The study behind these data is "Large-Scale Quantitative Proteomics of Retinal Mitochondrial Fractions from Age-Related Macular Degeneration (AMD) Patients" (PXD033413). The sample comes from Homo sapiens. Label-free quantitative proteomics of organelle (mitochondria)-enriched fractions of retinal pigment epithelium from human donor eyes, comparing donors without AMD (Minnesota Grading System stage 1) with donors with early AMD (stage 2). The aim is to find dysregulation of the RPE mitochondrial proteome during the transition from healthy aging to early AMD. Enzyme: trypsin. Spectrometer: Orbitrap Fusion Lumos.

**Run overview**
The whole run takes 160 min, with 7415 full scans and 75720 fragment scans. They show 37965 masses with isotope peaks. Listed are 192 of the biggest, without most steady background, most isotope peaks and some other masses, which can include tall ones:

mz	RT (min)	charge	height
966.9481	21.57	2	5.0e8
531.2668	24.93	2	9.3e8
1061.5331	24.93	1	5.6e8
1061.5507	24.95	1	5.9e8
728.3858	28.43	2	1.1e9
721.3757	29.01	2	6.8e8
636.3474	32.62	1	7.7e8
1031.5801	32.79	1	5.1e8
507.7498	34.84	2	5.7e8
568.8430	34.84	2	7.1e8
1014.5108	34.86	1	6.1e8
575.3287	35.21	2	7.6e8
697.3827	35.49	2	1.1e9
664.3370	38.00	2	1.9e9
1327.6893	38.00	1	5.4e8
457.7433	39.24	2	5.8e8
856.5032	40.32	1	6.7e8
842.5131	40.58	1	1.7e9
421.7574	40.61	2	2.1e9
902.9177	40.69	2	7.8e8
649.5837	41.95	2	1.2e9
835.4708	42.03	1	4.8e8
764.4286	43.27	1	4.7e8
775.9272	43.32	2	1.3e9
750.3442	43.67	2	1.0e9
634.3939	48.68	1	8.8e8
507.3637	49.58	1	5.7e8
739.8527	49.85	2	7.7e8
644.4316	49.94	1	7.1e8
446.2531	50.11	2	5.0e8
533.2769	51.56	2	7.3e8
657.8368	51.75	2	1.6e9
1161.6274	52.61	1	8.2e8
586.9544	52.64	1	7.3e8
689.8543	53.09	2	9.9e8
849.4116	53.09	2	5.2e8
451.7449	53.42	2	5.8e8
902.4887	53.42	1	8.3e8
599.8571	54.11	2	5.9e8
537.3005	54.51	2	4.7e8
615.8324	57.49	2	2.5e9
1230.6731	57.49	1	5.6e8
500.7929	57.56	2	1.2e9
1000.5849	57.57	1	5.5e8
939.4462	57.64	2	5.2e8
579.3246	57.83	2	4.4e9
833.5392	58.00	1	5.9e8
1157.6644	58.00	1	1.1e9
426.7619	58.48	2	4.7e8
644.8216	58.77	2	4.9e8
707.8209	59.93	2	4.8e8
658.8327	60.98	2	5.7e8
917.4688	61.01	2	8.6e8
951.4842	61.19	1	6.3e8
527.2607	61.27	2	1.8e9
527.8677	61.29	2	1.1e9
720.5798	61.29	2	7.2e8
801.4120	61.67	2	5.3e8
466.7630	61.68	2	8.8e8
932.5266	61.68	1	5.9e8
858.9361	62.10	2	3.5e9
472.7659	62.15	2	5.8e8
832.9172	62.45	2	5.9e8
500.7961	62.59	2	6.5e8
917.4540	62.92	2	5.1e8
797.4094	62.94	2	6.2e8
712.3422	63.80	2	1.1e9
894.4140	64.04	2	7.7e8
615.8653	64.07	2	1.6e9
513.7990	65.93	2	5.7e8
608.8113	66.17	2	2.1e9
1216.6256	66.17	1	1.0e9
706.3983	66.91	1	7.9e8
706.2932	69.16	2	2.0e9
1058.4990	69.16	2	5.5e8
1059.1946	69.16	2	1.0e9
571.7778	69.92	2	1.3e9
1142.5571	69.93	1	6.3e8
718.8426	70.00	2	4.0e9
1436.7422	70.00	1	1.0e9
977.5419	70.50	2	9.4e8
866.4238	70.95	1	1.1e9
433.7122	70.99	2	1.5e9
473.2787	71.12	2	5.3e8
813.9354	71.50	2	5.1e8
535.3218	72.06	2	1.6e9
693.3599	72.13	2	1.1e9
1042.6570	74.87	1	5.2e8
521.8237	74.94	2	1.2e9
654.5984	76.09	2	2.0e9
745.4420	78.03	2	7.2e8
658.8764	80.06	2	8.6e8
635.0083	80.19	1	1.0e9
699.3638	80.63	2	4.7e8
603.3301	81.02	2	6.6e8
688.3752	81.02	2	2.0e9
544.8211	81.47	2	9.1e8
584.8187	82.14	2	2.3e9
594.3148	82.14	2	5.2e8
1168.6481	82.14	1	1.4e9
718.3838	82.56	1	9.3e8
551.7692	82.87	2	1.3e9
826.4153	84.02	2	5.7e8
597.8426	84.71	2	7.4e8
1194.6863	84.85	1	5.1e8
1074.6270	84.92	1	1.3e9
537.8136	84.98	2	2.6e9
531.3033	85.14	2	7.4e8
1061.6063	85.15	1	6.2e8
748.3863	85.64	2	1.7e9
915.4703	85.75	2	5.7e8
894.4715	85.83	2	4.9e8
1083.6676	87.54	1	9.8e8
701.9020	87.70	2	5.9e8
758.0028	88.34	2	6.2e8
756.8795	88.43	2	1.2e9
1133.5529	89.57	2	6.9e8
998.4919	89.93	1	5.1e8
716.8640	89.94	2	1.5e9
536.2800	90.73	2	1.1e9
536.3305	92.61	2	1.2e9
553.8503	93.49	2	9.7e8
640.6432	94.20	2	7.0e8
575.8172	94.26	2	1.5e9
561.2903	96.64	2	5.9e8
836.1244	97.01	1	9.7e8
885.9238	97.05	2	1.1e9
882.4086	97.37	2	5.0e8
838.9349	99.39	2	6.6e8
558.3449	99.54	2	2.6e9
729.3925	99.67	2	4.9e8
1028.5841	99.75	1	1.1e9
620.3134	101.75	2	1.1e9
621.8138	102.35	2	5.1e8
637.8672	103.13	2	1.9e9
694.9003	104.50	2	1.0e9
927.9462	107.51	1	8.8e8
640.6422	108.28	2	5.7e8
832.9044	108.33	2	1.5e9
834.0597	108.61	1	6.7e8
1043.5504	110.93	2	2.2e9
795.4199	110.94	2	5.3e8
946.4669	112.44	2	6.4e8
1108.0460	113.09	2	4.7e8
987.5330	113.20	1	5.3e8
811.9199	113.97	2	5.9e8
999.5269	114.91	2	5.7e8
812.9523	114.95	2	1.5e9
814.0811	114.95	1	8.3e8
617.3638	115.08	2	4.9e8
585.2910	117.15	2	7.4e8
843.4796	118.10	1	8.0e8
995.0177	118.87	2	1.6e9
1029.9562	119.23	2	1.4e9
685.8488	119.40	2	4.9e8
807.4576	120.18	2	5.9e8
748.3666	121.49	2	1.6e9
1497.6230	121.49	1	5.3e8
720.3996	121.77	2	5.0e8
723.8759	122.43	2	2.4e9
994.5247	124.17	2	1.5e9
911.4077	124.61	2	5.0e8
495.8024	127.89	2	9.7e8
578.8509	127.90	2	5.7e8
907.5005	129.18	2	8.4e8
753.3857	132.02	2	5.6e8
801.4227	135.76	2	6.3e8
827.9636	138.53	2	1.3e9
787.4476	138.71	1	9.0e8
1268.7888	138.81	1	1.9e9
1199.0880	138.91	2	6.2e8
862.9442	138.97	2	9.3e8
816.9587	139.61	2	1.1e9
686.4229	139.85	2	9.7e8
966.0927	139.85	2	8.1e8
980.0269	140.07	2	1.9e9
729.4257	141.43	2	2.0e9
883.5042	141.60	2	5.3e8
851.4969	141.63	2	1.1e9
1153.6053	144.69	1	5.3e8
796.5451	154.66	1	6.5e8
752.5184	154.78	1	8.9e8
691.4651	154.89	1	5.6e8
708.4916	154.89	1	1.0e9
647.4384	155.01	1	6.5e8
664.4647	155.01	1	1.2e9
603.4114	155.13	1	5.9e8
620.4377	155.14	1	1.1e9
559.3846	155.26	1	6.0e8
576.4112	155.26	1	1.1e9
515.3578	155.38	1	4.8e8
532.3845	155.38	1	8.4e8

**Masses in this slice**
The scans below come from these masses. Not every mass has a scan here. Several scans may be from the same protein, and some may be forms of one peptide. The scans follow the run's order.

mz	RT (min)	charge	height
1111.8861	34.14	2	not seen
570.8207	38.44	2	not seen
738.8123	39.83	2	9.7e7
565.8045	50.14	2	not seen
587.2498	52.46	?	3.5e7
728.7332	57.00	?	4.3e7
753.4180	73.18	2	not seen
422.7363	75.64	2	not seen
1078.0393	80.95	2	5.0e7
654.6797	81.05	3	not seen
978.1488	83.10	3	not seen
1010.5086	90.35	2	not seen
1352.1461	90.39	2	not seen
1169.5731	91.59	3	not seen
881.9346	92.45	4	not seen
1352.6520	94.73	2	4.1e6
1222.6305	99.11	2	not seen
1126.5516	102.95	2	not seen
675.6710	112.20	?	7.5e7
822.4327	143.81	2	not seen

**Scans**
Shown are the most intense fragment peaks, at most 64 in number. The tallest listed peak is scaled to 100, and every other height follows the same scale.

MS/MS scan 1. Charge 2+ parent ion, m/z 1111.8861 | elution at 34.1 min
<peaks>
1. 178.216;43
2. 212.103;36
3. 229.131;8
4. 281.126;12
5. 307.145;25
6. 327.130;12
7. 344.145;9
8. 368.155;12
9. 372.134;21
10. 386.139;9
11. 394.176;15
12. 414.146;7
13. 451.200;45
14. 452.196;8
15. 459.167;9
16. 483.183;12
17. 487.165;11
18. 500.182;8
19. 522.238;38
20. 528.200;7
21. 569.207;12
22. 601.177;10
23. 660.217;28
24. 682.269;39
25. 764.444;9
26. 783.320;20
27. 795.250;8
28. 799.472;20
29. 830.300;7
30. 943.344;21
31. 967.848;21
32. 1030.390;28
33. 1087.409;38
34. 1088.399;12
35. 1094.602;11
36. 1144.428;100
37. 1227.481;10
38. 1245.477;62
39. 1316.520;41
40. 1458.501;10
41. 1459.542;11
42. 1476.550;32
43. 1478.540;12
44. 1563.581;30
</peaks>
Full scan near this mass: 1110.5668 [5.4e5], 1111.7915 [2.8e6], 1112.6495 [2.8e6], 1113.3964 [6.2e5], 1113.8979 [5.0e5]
What each peak is:
| m/z | ion |
|---|---|
| 307.145 | y(2)+ |
| 394.176 | y(3)+ |
| 451.200 | y(4)+ |
| 522.238 | y(5)+ |
| 682.269 | y(6)+ |
| 783.320 | y(7)+ |
| 943.344 | y(8)+ |
| 1030.390 | y(9)+ |
| 1087.409 | y(10)+ |
| 1144.428 | y(11)+ |
| 1245.477 | y(12)+ |
| 1316.520 | y(13)+ |
| 1476.550 | y(14)+ |
| 1563.581 | y(15)+ |
| 967.848 | y(18)++ |
| 386.139 | b(3)+ |
| 500.182 | b(4)+ |
| 660.217 | b(5)+ |
| 1227.481 | y(12)-H2O+ |
| 1458.501 | y(14)-H2O+ |
| 1459.542 | y(14)-NH3+ |
| 212.103 | internal PN |
| 327.130 | internal DPN |
| 372.134 | internal PNC(+57.02) |
| 459.167 | internal PNC(+57.02)S |
| 487.165 | internal DPNC(+57.02) |
Suggested sequence: (+42.01)-MDPNC(+57.02)SC(+57.02)ATGGSC(+57.02)TC(+57.02)AGSC(+57.02)K
ID confidence: firm, 99%
Protein: Metallothionein-1E (MT1E, P04732)

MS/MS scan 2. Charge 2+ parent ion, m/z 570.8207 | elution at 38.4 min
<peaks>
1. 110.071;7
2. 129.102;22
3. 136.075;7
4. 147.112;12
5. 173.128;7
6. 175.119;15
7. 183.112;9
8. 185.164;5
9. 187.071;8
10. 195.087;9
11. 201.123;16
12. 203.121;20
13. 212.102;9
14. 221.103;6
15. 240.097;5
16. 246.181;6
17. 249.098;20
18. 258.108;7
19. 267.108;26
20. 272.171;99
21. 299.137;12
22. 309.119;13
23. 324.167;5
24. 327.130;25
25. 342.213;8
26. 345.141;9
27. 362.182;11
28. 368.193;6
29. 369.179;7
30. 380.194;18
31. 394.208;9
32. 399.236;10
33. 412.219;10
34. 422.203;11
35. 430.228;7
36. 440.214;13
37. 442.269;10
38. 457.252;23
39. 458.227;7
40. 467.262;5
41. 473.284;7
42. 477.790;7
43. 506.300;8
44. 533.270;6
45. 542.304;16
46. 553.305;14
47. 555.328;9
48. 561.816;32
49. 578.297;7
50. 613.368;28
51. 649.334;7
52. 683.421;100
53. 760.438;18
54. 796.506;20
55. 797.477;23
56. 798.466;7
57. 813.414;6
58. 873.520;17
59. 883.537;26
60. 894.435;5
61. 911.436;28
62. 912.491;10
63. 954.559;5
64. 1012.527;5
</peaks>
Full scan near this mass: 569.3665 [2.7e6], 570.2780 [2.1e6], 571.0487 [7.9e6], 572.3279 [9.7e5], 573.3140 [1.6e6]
What each peak is:
| m/z | ion |
|---|---|
| 147.112 | y(1)+ |
| 457.252 | y(4)+ |
| 683.421 | y(6)+ |
| 342.213 | y(6)++ |
| 796.506 | y(7)+ |
| 883.537 | y(8)+ |
| 442.269 | y(8)++ |
| 477.790 | y(9)++ |
| 506.300 | y(10)++ |
| 187.071 | b(2)+ |
| 258.108 | b(3)+ |
| 345.141 | b(4)+ |
| 458.227 | b(5)+ |
| 129.102 | y(1)-H2O+ |
| 240.097 | b(3)-H2O+ |
| 327.130 | b(4)-H2O+ |
| 440.214 | b(5)-H2O+ |
| 553.305 | b(6)-H2O+ |
| 430.228 | a(5)+ |
| 561.816 | parent-H2O++ |
Suggested sequence: EGASILLD(-18.01)GRK
ID confidence: good, 85%
Close rivals: something unlisted - speculative, 15%
Protein: Methylmalonate-semialdehyde/malonate-semialdehyde dehydrogenase [acylating], mitochondrial (ALDH6A1, Q02252)

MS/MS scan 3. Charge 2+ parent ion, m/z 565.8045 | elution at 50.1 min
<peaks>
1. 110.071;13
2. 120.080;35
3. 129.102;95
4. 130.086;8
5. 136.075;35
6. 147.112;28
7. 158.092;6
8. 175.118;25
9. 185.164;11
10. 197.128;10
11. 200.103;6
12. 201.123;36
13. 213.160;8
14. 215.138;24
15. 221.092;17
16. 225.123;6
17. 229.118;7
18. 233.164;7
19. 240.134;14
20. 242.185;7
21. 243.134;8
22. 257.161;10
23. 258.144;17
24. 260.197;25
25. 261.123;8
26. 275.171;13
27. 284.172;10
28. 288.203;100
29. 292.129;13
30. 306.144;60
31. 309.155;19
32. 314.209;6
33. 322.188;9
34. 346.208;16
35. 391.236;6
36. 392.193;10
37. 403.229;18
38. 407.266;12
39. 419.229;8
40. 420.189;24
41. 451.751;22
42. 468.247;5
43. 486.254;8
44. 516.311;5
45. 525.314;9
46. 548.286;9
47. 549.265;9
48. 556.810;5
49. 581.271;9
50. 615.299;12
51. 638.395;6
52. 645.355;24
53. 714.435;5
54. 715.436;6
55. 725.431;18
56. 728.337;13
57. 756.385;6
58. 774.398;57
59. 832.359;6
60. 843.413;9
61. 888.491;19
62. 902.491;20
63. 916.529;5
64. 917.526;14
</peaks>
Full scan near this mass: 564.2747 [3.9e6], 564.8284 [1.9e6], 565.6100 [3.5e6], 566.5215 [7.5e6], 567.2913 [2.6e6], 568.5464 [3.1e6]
What each peak is:
| m/z | ion |
|---|---|
| 175.118 | y(1)+ |
| 288.203 | y(2)+ |
| 403.229 | y(3)+ |
| 516.311 | y(4)+ |
| 645.355 | y(5)+ |
| 774.398 | y(6)+ |
| 902.491 | y(7)+ |
| 451.751 | y(7)++ |
| 229.118 | b(2)+ |
| 486.254 | b(4)+ |
| 615.299 | b(5)+ |
| 843.413 | b(7)+ |
| 158.092 | y(1)-NH3+ |
| 756.385 | y(6)-H2O+ |
| 468.247 | b(4)-H2O+ |
| 201.123 | a(2)+ |
Suggested sequence: DLKEEIDIR
ID confidence: firm, 99%
Protein: Protein C1orf43 (C1orf43, Q9BWL3)

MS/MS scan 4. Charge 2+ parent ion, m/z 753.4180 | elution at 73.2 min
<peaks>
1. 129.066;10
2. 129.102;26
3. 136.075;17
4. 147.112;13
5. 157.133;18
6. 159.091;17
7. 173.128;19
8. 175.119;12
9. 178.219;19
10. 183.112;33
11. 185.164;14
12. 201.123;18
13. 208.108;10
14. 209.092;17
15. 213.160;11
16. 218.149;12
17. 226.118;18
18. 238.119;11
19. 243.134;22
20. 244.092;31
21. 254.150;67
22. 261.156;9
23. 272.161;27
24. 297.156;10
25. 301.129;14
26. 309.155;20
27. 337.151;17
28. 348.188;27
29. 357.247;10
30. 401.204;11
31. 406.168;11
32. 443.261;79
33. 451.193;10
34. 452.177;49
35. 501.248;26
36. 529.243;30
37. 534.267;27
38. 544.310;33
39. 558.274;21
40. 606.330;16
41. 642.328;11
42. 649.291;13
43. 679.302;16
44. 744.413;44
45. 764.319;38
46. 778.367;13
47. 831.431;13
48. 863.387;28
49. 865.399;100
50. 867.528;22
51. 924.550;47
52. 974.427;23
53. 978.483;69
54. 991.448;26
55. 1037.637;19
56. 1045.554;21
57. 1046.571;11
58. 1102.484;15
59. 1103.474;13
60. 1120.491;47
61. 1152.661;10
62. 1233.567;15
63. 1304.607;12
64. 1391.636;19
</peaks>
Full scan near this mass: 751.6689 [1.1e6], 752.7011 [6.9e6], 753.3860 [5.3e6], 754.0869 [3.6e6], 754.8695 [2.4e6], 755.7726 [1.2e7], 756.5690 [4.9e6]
What each peak is:
| m/z | ion |
|---|---|
| 147.112 | y(1)+ |
| 218.149 | y(2)+ |
| 443.261 | y(4)+ |
| 544.310 | y(5)+ |
| 867.528 | y(8)+ |
| 924.550 | y(9)+ |
| 1037.637 | y(10)+ |
| 1152.661 | y(11)+ |
| 226.118 | b(2)+ |
| 129.102 | y(1)-H2O+ |
| 201.123 | y(2)-NH3+ |
| 208.108 | b(2)-H2O+ |
| 209.092 | b(2)-NH3+ |
| 337.151 | b(4)-NH3+ |
| 451.193 | b(5)-H2O+ |
| 452.177 | b(5)-NH3+ |
| 831.431 | b(9)-H2O+ |
| 744.413 | parent-H2O++ |
| 244.092 | internal GAD |
| 297.156 | internal PQA |
Suggested sequence: QPGADLGPLITPQAK
ID confidence: firm, 99%
Protein: Methylmalonate-semialdehyde/malonate-semialdehyde dehydrogenase [acylating], mitochondrial (ALDH6A1, Q02252)

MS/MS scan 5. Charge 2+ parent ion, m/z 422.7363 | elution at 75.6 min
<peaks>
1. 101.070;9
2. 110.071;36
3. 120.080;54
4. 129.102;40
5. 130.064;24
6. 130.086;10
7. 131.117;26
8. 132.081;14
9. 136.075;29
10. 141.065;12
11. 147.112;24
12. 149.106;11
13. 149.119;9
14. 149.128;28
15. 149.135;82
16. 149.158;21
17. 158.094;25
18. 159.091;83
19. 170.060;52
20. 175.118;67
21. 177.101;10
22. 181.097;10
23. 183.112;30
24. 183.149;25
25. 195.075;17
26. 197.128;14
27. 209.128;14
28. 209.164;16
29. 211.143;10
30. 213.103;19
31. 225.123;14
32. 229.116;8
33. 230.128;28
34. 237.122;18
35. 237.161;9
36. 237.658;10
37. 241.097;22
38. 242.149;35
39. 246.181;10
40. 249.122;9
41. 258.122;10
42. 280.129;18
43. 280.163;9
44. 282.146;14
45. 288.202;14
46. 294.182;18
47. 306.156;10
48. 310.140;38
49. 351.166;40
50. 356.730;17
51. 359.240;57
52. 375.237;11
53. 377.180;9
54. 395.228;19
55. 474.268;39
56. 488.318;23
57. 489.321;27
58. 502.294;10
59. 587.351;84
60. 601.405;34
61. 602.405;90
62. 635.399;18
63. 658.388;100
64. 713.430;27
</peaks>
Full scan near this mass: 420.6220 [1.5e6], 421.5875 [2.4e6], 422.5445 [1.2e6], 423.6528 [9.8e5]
What each peak is:
| m/z | ion |
|---|---|
| 175.118 | y(1)+ |
| 288.202 | y(2)+ |
| 359.240 | y(3)+ |
| 474.268 | y(4)+ |
| 587.351 | y(5)+ |
| 294.182 | y(5)++ |
| 658.388 | y(6)+ |
| 258.122 | b(2)+ |
| 158.094 | y(1)-NH3+ |
| 230.128 | a(2)+ |
| 159.091 | imm(W) |
Suggested sequence: WALDALR
ID confidence: firm, 99%
Protein: Rho guanine nucleotide exchange factor 12 (ARHGEF12, Q9NZN5)

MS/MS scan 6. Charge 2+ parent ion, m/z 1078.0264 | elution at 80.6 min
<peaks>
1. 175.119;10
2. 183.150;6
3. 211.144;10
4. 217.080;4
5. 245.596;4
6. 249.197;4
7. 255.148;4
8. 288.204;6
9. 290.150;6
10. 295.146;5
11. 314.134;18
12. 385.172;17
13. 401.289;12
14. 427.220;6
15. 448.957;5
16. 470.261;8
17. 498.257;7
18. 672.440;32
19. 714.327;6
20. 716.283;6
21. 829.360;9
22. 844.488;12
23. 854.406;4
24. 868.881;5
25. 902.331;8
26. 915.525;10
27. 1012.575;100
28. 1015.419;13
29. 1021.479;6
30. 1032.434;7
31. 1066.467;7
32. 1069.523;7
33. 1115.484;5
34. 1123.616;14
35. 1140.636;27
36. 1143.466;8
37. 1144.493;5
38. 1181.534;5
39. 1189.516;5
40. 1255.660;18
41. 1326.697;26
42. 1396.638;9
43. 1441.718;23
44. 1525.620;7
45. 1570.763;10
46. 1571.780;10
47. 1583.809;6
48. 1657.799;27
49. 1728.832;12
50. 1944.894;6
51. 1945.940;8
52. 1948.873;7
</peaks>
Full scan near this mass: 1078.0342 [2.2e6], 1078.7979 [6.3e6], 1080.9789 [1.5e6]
What each peak is:
| m/z | ion |
|---|---|
| 175.119 | y(1)+ |
| 288.204 | y(2)+ |
| 401.289 | y(3)+ |
| 672.440 | y(6)+ |
| 844.488 | y(8)+ |
| 915.525 | y(9)+ |
| 1012.575 | y(10)+ |
| 1140.636 | y(11)+ |
| 1255.660 | y(12)+ |
| 1326.697 | y(13)+ |
| 1441.718 | y(14)+ |
| 1570.763 | y(15)+ |
| 1657.799 | y(16)+ |
| 1728.832 | y(17)+ |
| 1944.894 | y(19)+ |
| 1021.479 | y(20)++ |
| 211.144 | b(2)+ |
| 427.220 | b(4)+ |
| 498.257 | b(5)+ |
| 714.327 | b(7)+ |
| 829.360 | b(8)+ |
| 1015.419 | b(10)+ |
| 1143.466 | b(11)+ |
| 1123.616 | y(11)-NH3+ |
| 183.150 | a(2)+ |
| 470.261 | a(5)+ |
| 1115.484 | a(11)+ |
| 1069.523 | parent-NH3++ |
| 217.080 | internal TD |
| 314.134 | internal PTD |
| 385.172 | internal PTDA |
Suggested sequence: LPTDASEDADQPAGDSAILLR
ID confidence: firm, 99%
Protein: Coiled-coil domain-containing protein 22 (CCDC22, O60826)

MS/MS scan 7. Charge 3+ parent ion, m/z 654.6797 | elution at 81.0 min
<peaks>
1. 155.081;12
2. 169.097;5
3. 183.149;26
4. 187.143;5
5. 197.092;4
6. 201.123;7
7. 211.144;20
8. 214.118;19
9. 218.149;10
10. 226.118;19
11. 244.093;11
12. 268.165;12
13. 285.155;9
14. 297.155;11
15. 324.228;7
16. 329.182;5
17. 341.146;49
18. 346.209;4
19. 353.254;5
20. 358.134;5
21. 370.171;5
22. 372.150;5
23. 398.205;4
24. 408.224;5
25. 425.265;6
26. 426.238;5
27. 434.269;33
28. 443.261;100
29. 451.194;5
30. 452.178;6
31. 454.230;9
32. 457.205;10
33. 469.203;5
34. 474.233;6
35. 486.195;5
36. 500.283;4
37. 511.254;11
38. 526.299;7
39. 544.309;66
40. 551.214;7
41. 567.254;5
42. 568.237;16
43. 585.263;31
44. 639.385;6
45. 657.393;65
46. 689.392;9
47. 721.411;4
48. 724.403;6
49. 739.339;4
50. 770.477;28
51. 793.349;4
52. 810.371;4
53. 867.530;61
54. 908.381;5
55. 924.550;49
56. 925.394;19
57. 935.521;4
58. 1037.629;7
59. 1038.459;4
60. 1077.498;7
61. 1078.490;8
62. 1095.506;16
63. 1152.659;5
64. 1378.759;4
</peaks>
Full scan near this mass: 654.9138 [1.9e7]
Compared with scan 4, this peptide measures about 456.20 Da heavier. Shared peaks include scan 4's y(2)+, y(4)+, y(5)+, y(8)+, y(9)+, y(10)+ and y(11)+.
What each peak is:
| m/z | ion |
|---|---|
| 218.149 | y(2)+ |
| 346.209 | y(3)+ |
| 443.261 | y(4)+ |
| 544.309 | y(5)+ |
| 657.393 | y(6)+ |
| 770.477 | y(7)+ |
| 867.530 | y(8)+ |
| 434.269 | y(8)++ |
| 924.550 | y(9)+ |
| 1037.629 | y(10)+ |
| 1152.659 | y(11)+ |
| 689.392 | y(14)++ |
| 214.118 | b(2)+ |
| 285.155 | b(3)+ |
| 457.205 | b(5)+ |
| 585.263 | b(6)+ |
| 739.339 | b(8)+ |
| 810.371 | b(9)+ |
| 925.394 | b(10)+ |
| 1095.506 | b(12)+ |
| 201.123 | y(2)-NH3+ |
| 329.182 | y(3)-NH3+ |
| 426.238 | y(4)-NH3+ |
| 526.299 | y(5)-H2O+ |
| 639.385 | y(6)-H2O+ |
| 425.265 | y(8)-H2O++ |
| 197.092 | b(2)-NH3+ |
| 567.254 | b(6)-H2O+ |
| 568.237 | b(6)-NH3+ |
| 793.349 | b(9)-NH3+ |
| 908.381 | b(10)-NH3+ |
| 1077.498 | b(12)-H2O+ |
| 1078.490 | b(12)-NH3+ |
| 155.081 | internal PG |
| 183.149 | internal PL-CO |
| 211.144 | internal PL |
| 226.118 | internal QP |
| 244.093 | internal DQ |
| 268.165 | internal LGP |
| 297.155 | internal PQA |
| 324.228 | internal PLI |
| 341.146 | internal DQP |
| 358.134 | internal NAGD |
| 372.150 | internal AGDQ |
| 398.205 | internal TPQA |
| 454.230 | internal PGADL |
| 511.254 | internal PGADLG |
Suggested sequence: VNAGDQPGADLGPLITPQAK
ID confidence: firm, 99%
Protein: Methylmalonate-semialdehyde/malonate-semialdehyde dehydrogenase [acylating], mitochondrial (ALDH6A1, Q02252)

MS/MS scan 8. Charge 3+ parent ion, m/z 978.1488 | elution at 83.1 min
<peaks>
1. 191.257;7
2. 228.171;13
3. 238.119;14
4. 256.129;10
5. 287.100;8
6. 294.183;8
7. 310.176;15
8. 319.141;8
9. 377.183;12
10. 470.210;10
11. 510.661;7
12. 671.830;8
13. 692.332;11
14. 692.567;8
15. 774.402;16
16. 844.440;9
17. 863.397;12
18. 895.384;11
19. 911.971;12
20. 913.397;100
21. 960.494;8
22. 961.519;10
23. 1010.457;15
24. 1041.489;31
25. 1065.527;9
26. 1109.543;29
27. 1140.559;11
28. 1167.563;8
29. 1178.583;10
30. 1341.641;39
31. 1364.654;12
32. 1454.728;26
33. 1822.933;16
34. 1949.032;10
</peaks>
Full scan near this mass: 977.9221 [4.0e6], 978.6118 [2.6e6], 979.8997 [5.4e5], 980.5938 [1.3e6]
What each peak is:
| m/z | ion |
|---|---|
| 310.176 | y(2)+ |
| 470.210 | y(3)+ |
| 913.397 | y(7)+ |
| 1041.489 | y(8)+ |
| 1140.559 | y(9)+ |
| 1341.641 | y(11)+ |
| 1454.728 | y(12)+ |
| 1822.933 | y(16)+ |
| 911.971 | y(16)++ |
| 961.519 | y(17)++ |
| 228.171 | b(2)+ |
| 692.332 | b(6)+ |
| 863.397 | b(8)+ |
| 1010.457 | b(9)+ |
| 1109.543 | b(10)+ |
| 1364.654 | b(13)+ |
| 895.384 | y(7)-H2O+ |
| 238.119 | internal GPT-H2O |
| 256.129 | internal GPT |
| 287.100 | internal N(+0.98)GN |
| 319.141 | internal GNF |
Suggested sequence: VKGYEN(+0.98)GNFVGPTIISNVKPNMTC(+57.02)YK with an M+1 precursor
ID confidence: good, 85%
Close rivals: something unlisted - speculative, 15%
Protein: Methylmalonate-semialdehyde/malonate-semialdehyde dehydrogenase [acylating], mitochondrial (ALDH6A1, Q02252)

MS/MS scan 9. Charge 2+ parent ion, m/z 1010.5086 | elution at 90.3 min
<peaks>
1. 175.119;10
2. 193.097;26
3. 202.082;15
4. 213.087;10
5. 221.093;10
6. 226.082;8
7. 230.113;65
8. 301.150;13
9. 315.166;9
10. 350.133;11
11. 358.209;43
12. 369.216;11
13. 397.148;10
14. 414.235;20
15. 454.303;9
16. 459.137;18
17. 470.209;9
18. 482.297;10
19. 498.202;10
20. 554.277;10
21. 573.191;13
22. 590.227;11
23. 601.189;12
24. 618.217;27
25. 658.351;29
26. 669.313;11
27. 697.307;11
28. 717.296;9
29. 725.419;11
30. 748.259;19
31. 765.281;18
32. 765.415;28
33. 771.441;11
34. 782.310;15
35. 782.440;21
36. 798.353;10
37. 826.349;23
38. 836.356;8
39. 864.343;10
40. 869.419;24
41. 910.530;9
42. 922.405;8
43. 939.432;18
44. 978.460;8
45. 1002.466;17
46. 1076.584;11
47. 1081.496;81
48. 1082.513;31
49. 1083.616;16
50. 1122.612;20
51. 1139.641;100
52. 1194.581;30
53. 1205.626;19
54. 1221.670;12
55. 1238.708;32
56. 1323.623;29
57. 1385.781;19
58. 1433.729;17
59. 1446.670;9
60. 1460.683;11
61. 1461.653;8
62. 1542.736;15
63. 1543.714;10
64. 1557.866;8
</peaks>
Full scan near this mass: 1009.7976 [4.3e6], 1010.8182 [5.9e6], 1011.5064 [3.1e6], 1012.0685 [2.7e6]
What each peak is:
| m/z | ion |
|---|---|
| 230.113 | y(2)+ |
| 358.209 | y(3)+ |
| 658.351 | y(6)+ |
| 771.441 | y(7)+ |
| 1139.641 | y(11)+ |
| 1238.708 | y(12)+ |
| 1385.781 | y(13)+ |
| 221.093 | b(2)+ |
| 350.133 | b(3)+ |
| 782.310 | b(7)+ |
| 213.087 | y(2)-NH3+ |
| 1122.612 | y(11)-NH3+ |
| 618.217 | b(6)-NH3+ |
| 765.281 | b(7)-NH3+ |
| 193.097 | a(2)+ |
| 301.150 | internal SNV |
| 315.166 | internal ISN |
| 369.216 | internal GPTI |
| 414.235 | internal ISNV |
Suggested sequence: GYENGNFVGPTIISNVKPN
ID confidence: firm, 99%
Protein: Methylmalonate-semialdehyde/malonate-semialdehyde dehydrogenase [acylating], mitochondrial (ALDH6A1, Q02252)

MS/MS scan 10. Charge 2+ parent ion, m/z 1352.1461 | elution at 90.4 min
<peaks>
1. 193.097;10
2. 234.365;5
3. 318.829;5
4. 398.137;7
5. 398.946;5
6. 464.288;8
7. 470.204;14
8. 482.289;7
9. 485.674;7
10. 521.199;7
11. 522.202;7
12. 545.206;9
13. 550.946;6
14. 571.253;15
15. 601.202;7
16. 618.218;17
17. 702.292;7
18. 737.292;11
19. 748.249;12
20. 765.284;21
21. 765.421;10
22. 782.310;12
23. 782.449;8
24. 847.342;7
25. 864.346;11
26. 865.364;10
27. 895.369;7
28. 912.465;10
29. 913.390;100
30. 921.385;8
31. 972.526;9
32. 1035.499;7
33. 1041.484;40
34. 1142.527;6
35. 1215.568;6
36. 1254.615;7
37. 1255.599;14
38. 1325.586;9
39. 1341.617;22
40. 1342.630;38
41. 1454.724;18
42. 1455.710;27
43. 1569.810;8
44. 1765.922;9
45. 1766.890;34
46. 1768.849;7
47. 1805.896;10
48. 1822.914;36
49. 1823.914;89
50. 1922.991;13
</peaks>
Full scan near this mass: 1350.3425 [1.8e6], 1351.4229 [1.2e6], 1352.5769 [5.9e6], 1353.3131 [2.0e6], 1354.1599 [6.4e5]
Compared with scan 9, the neutral mass is about 683.27 Da heavier. Shared peaks include that scan's b(7)+. Shifted by that mass: scan 9's y(2)+ to 913.390 (y(7)+ here), y(3)+ to 1041.484 (y(8)+ here), y(6)+ to 1341.617 (y(11)+ here), y(7)+ to 1454.724 (y(12)+ here), y(11)+ to 1822.914 (y(16)+ here).
What each peak is:
| m/z | ion |
|---|---|
| 470.204 | y(3)+ |
| 571.253 | y(4)+ |
| 702.292 | y(5)+ |
| 913.390 | y(7)+ |
| 1041.484 | y(8)+ |
| 1254.615 | y(10)+ |
| 1341.617 | y(11)+ |
| 1454.724 | y(12)+ |
| 1765.922 | y(15)+ |
| 1822.914 | y(16)+ |
| 521.199 | b(5)+ |
| 782.310 | b(7)+ |
| 895.369 | y(7)-H2O+ |
| 1805.896 | y(16)-NH3+ |
| 618.218 | b(6)-NH3+ |
| 765.284 | b(7)-NH3+ |
| 864.346 | b(8)-NH3+ |
| 921.385 | b(9)-NH3+ |
| 193.097 | a(2)+ |
Suggested sequence: GYENGNFVGPTIISNVKPNMTC(+57.02)YK
ID confidence: firm, 99%
Protein: Methylmalonate-semialdehyde/malonate-semialdehyde dehydrogenase [acylating], mitochondrial (ALDH6A1, Q02252)

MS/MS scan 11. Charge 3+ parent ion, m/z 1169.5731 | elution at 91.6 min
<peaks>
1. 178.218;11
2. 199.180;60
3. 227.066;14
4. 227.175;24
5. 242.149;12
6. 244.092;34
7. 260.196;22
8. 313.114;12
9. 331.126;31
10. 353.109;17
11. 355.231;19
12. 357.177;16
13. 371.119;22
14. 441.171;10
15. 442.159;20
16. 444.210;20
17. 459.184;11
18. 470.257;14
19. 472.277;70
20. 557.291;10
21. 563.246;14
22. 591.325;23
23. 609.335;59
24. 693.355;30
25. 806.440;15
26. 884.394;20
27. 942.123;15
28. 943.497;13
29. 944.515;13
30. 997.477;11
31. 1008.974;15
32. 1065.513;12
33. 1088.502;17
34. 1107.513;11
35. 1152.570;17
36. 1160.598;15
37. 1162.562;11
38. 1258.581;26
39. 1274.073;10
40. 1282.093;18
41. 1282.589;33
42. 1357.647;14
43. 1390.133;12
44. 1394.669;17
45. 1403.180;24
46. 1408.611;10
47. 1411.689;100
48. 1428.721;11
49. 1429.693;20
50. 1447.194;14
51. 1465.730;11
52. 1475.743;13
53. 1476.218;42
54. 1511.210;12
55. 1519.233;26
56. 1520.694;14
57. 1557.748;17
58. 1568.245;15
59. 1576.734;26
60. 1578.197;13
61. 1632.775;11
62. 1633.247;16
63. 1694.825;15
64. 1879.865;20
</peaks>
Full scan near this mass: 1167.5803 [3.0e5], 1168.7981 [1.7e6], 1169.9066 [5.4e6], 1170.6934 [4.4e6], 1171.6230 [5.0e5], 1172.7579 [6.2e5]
What each peak is:
| m/z | ion |
|---|---|
| 260.196 | y(2)+ |
| 472.277 | y(4)+ |
| 609.335 | y(5)+ |
| 884.394 | y(7)+ |
| 997.477 | y(8)+ |
| 1258.581 | y(10)+ |
| 1357.647 | y(11)+ |
| 1428.721 | y(12)+ |
| 1557.748 | y(13)+ |
| 1694.825 | y(14)+ |
| 1879.865 | y(16)+ |
| 1008.974 | y(17)++ |
| 1065.513 | y(18)++ |
| 1411.689 | y(25)++ |
| 1447.194 | y(26)++ |
| 1475.743 | y(27)++ |
| 1519.233 | y(28)++ |
| 1576.734 | y(29)++ |
| 227.175 | b(2)+ |
| 355.231 | b(3)+ |
| 470.257 | b(4)+ |
| 557.291 | b(5)+ |
| 591.325 | y(5)-H2O+ |
| 1403.180 | y(25)-NH3++ |
| 1568.245 | y(29)-NH3++ |
| 199.180 | a(2)+ |
| 242.149 | internal LQ |
| 244.092 | internal QD |
| 313.114 | internal QDS-H2O |
| 331.126 | internal QDS |
| 357.177 | internal LQD |
| 444.210 | internal LQDS |
Suggested sequence: LLQDSGAPD(-18.01)GTLNIIHGQHEAVNFIC(+57.02)DHPDIK
ID confidence: tentative, 60%
Close rivals: LLQDSGAPDGT(-18.01)LNIIHGQHEAVNFIC(+57.02)DHPDIK - speculative, 20%; something unlisted - speculative, 20%
Positional isomers that this scan does not fully resolve.
Protein: Methylmalonate-semialdehyde/malonate-semialdehyde dehydrogenase [acylating], mitochondrial (ALDH6A1, Q02252)

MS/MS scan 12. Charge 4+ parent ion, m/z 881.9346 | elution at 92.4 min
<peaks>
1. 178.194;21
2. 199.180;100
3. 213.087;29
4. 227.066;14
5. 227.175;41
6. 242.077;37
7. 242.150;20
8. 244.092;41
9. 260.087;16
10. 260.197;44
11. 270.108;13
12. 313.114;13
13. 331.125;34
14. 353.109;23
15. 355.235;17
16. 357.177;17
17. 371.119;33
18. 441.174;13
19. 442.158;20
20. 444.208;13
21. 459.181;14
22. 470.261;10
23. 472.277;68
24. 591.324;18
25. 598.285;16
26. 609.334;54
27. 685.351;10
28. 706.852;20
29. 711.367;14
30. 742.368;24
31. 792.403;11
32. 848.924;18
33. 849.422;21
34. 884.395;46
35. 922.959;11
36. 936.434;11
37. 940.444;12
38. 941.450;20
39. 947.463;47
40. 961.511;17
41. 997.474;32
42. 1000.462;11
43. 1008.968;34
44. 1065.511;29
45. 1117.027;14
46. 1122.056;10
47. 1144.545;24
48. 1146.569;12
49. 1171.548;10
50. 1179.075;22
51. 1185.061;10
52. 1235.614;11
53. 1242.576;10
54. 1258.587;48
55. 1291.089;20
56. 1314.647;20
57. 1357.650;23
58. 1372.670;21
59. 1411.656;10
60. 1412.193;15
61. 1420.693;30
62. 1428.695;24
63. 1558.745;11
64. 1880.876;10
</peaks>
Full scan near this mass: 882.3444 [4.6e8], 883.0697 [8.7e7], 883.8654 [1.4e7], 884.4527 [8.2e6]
What each peak is:
| m/z | ion |
|---|---|
| 260.197 | y(2)+ |
| 472.277 | y(4)+ |
| 609.334 | y(5)+ |
| 884.395 | y(7)+ |
| 997.474 | y(8)+ |
| 1144.545 | y(9)+ |
| 1258.587 | y(10)+ |
| 1357.650 | y(11)+ |
| 1428.695 | y(12)+ |
| 940.444 | y(16)++ |
| 1008.968 | y(17)++ |
| 1065.511 | y(18)++ |
| 1122.056 | y(19)++ |
| 1179.075 | y(20)++ |
| 1235.614 | y(21)++ |
| 1314.647 | y(23)++ |
| 1420.693 | y(25)++ |
| 947.463 | y(25)+++ |
| 227.175 | b(2)+ |
| 355.235 | b(3)+ |
| 470.261 | b(4)+ |
| 685.351 | b(7)+ |
| 591.324 | y(5)-H2O+ |
| 1411.656 | y(12)-NH3+ |
| 1000.462 | y(17)-NH3++ |
| 936.434 | b(10)-H2O+ |
| 199.180 | a(2)+ |
| 213.087 | internal PD |
| 242.077 | internal DSG-H2O |
| 242.150 | internal LQ |
| 244.092 | internal QD |
| 260.087 | internal DSG |
| 270.108 | internal PDG |
| 313.114 | internal QDS-H2O |
| 331.125 | internal QDS |
| 357.177 | internal LQD |
| 444.208 | internal LQDS |
| 598.285 | internal PDGTLN |
Suggested sequence: LLQDSGAPDGTLNIIHGQHEAVNFIC(+57.02)DHPDIK
ID confidence: firm, 99%
Protein: Methylmalonate-semialdehyde/malonate-semialdehyde dehydrogenase [acylating], mitochondrial (ALDH6A1, Q02252)

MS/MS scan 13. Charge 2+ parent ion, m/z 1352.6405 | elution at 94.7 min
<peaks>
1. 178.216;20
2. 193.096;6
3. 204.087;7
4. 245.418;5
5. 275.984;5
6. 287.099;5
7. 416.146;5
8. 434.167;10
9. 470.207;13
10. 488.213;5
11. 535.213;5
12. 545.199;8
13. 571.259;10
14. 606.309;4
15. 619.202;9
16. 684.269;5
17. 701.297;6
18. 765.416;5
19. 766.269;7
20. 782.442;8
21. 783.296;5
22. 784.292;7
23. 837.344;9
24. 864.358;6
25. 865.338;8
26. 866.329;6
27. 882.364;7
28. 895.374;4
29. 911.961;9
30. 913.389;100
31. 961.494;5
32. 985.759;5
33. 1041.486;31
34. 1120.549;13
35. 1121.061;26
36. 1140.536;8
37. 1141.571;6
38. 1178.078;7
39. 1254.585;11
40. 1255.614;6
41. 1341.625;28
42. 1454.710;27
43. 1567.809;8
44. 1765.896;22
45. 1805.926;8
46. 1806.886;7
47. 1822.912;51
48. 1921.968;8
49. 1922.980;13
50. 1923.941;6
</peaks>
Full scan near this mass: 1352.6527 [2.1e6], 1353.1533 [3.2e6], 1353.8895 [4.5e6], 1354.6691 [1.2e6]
Compared with scan 10, this peptide measures about 0.99 Da heavier. The peaks in common include that scan's y(3)+, y(4)+, y(7)+, y(8)+, y(11)+, y(12)+, y(15)+ and y(16)+. Shifted by that mass: scan 10's b(7)+ to 783.296.
What each peak is:
| m/z | ion |
|---|---|
| 470.207 | y(3)+ |
| 571.259 | y(4)+ |
| 913.389 | y(7)+ |
| 1041.486 | y(8)+ |
| 1140.536 | y(9)+ |
| 1254.585 | y(10)+ |
| 1341.625 | y(11)+ |
| 1454.710 | y(12)+ |
| 1567.809 | y(13)+ |
| 1765.896 | y(15)+ |
| 1822.912 | y(16)+ |
| 911.961 | y(16)++ |
| 1921.968 | y(17)+ |
| 961.494 | y(17)++ |
| 1120.549 | y(20)++ |
| 1178.078 | y(21)++ |
| 783.296 | b(7)+ |
| 882.364 | b(8)+ |
| 895.374 | y(7)-H2O+ |
| 619.202 | b(6)-NH3+ |
| 766.269 | b(7)-NH3+ |
| 864.358 | b(8)-H2O+ |
| 865.338 | b(8)-NH3+ |
| 193.096 | a(2)+ |
| 287.099 | internal N(+0.98)GN |
| 434.167 | internal N(+0.98)GNF |
| 1922.980 | y(17)+ isotope |
Suggested sequence: GYEN(+0.98)GNFVGPTIISNVKPNMTC(+57.02)YK
ID confidence: good, 90%
Protein: Methylmalonate-semialdehyde/malonate-semialdehyde dehydrogenase [acylating], mitochondrial (ALDH6A1, Q02252)

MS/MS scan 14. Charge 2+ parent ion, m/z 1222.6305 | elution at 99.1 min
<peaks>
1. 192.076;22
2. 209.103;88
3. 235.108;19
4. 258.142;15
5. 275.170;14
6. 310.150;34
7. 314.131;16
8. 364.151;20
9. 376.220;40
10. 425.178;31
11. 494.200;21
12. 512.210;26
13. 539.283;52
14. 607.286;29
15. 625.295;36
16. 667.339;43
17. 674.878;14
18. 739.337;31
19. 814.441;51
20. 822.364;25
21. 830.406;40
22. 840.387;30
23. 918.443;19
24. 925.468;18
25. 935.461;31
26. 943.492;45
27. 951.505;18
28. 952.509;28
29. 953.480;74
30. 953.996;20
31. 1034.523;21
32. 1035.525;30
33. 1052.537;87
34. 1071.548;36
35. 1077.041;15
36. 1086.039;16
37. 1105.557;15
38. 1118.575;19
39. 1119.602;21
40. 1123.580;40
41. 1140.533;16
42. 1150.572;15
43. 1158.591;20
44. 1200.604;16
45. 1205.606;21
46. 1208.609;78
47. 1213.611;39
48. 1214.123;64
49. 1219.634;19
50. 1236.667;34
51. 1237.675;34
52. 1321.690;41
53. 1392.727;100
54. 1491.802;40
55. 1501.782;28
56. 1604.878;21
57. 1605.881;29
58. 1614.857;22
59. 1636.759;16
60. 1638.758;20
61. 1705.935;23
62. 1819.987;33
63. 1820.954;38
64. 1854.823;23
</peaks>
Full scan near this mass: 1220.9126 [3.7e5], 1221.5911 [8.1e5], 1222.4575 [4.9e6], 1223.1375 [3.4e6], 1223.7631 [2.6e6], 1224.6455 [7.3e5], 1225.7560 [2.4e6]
What each peak is:
| m/z | ion |
|---|---|
| 275.170 | y(2)+ |
| 376.220 | y(3)+ |
| 539.283 | y(4)+ |
| 667.339 | y(5)+ |
| 830.406 | y(6)+ |
| 943.492 | y(7)+ |
| 1071.548 | y(8)+ |
| 1208.609 | y(9)+ |
| 1321.690 | y(10)+ |
| 1392.727 | y(11)+ |
| 1491.802 | y(12)+ |
| 1604.878 | y(13)+ |
| 1705.935 | y(14)+ |
| 1819.987 | y(15)+ |
| 1118.575 | y(19)++ |
| 209.103 | b(2)+ |
| 310.150 | b(3)+ |
| 425.178 | b(4)+ |
| 512.210 | b(5)+ |
| 625.295 | b(6)+ |
| 739.337 | b(7)+ |
| 840.387 | b(8)+ |
| 953.480 | b(9)+ |
| 1052.537 | b(10)+ |
| 1123.580 | b(11)+ |
| 1236.667 | b(12)+ |
| 1501.782 | b(14)+ |
| 1614.857 | b(15)+ |
| 258.142 | y(2)-NH3+ |
| 925.468 | y(7)-H2O+ |
| 494.200 | b(5)-H2O+ |
| 607.286 | b(6)-H2O+ |
| 822.364 | b(8)-H2O+ |
| 935.461 | b(9)-H2O+ |
| 1034.523 | b(10)-H2O+ |
| 1035.525 | b(10)-NH3+ |
| 1105.557 | b(11)-H2O+ |
| 1219.634 | b(12)-NH3+ |
| 1077.041 | b(19)-NH3++ |
| 1213.611 | parent-H2O++ |
| 1214.123 | parent-NH3++ |
| 1237.675 | b(12)+ isotope |
| 1605.881 | y(13)+ isotope |
Suggested sequence: AHTDSLNTLVALHQLYQYTQK
ID confidence: firm, 99%
Protein: Plexin-B2 (PLXNB2, O15031)

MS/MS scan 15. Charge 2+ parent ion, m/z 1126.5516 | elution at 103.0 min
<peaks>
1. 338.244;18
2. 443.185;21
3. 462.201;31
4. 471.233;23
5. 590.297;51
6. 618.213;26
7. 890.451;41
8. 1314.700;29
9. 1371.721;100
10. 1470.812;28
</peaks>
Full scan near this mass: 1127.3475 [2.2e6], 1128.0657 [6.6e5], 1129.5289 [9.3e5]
Against scan 9, this peptide measures about 232.09 Da heavier. Moved by the same mass: scan 9's y(2)+ to 462.201 (y(4)+ here), y(3)+ to 590.297 (y(5)+ here), y(6)+ to 890.451 (y(8)+ here), y(11)+ to 1371.721 (y(13)+ here), y(12)+ to 1470.812 (y(14)+ here).
What each peak is:
| m/z | ion |
|---|---|
| 462.201 | y(4)+ |
| 590.297 | y(5)+ |
| 890.451 | y(8)+ |
| 1314.700 | y(12)+ |
| 1371.721 | y(13)+ |
| 1470.812 | y(14)+ |
| 618.213 | b(6)-NH3+ |
Suggested sequence: GYENGNFVGPTIISNVKPNMT
ID confidence: good, 90%
Protein: Methylmalonate-semialdehyde/malonate-semialdehyde dehydrogenase [acylating], mitochondrial (ALDH6A1, Q02252)

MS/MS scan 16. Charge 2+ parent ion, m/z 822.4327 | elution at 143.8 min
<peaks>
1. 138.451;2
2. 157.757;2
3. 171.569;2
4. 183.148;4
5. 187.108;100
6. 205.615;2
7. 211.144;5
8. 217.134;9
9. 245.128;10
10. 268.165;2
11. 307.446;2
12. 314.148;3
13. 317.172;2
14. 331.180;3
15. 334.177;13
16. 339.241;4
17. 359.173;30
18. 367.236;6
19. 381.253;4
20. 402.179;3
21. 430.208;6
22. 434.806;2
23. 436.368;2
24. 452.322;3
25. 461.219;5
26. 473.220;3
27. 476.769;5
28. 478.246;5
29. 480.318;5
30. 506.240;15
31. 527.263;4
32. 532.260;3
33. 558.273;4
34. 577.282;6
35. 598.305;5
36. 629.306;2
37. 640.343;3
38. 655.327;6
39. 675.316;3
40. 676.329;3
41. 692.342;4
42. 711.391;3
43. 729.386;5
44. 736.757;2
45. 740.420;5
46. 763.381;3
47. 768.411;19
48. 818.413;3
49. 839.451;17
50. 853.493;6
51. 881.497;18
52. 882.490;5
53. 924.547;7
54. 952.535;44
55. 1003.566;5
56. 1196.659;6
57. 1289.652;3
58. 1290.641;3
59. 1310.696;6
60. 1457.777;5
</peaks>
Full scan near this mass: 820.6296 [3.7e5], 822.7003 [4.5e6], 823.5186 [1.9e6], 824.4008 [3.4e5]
What each peak is:
| m/z | ion |
|---|---|
| 187.108 | y(2)+ |
| 334.177 | y(3)+ |
| 692.342 | y(6)+ |
| 763.381 | y(7)+ |
| 211.144 | b(2)+ |
| 381.253 | b(4)+ |
| 480.318 | b(5)+ |
| 640.343 | b(6)+ |
| 711.391 | b(7)+ |
| 768.411 | b(8)+ |
| 881.497 | b(9)+ |
| 952.535 | b(10)+ |
| 1196.659 | b(12)+ |
| 1310.696 | b(13)+ |
| 1457.777 | b(14)+ |
| 430.208 | y(4)-H2O+ |
| 675.316 | y(6)-NH3+ |
| 183.148 | a(2)+ |
| 452.322 | a(5)+ |
| 740.420 | a(8)+ |
| 217.134 | internal PF-CO |
| 245.128 | internal PF |
| 268.165 | internal PLG |
| 359.173 | internal PFN |
| 367.236 | internal PLGV |
| 402.179 | internal C(+57.02)AGI |
| 506.240 | internal PFNF |
| 527.263 | internal PLGVC(+57.02) |
| 598.305 | internal PLGVC(+57.02)A |
Suggested sequence: LPLGVC(+57.02)AGIAPFNFPA
ID confidence: firm, 99%
Protein: Methylmalonate-semialdehyde/malonate-semialdehyde dehydrogenase [acylating], mitochondrial (ALDH6A1, Q02252)

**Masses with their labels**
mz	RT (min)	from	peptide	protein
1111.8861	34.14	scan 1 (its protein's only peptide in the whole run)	(+42.01)-MDPNC(+57.02)SC(+57.02)ATGGSC(+57.02)TC(+57.02)AGSC(+57.02)K	MT1E (rests on one peptide)
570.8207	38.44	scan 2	EGASILLD(-18.01)GRK	ALDH6A1
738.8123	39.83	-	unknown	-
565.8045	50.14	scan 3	DLKEEIDIR	C1orf43
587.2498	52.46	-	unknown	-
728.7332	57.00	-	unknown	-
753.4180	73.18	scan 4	QPGADLGPLITPQAK	ALDH6A1
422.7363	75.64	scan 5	WALDALR	ARHGEF12
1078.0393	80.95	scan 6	LPTDASEDADQPAGDSAILLR	CCDC22
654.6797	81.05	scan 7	VNAGDQPGADLGPLITPQAK	ALDH6A1
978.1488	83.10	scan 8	VKGYEN(+0.98)GNFVGPTIISNVKPNMTC(+57.02)YK with an M+1 precursor	ALDH6A1
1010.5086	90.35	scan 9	GYENGNFVGPTIISNVKPN	ALDH6A1
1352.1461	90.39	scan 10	GYENGNFVGPTIISNVKPNMTC(+57.02)YK	ALDH6A1
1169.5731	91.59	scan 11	LLQDSGAPD(-18.01)GTLNIIHGQHEAVNFIC(+57.02)DHPDIK (site uncertain)	ALDH6A1
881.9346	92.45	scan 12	LLQDSGAPDGTLNIIHGQHEAVNFIC(+57.02)DHPDIK	ALDH6A1
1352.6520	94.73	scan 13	GYEN(+0.98)GNFVGPTIISNVKPNMTC(+57.02)YK	ALDH6A1
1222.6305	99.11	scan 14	AHTDSLNTLVALHQLYQYTQK	PLXNB2
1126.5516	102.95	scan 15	GYENGNFVGPTIISNVKPNMT	ALDH6A1
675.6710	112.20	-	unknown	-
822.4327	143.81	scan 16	LPLGVC(+57.02)AGIAPFNFPA	ALDH6A1

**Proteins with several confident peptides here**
- Scans 2, 4, 7, 8, 9, 10, 11, 12, 13, 15 and 16: 9 peptides of Methylmalonate-semialdehyde/malonate-semialdehyde dehydrogenase [acylating], mitochondrial (ALDH6A1, Q02252). These scans cover residues 174-189, 224-255, 345-364, 377-387 and 390-415 of its 535 residues.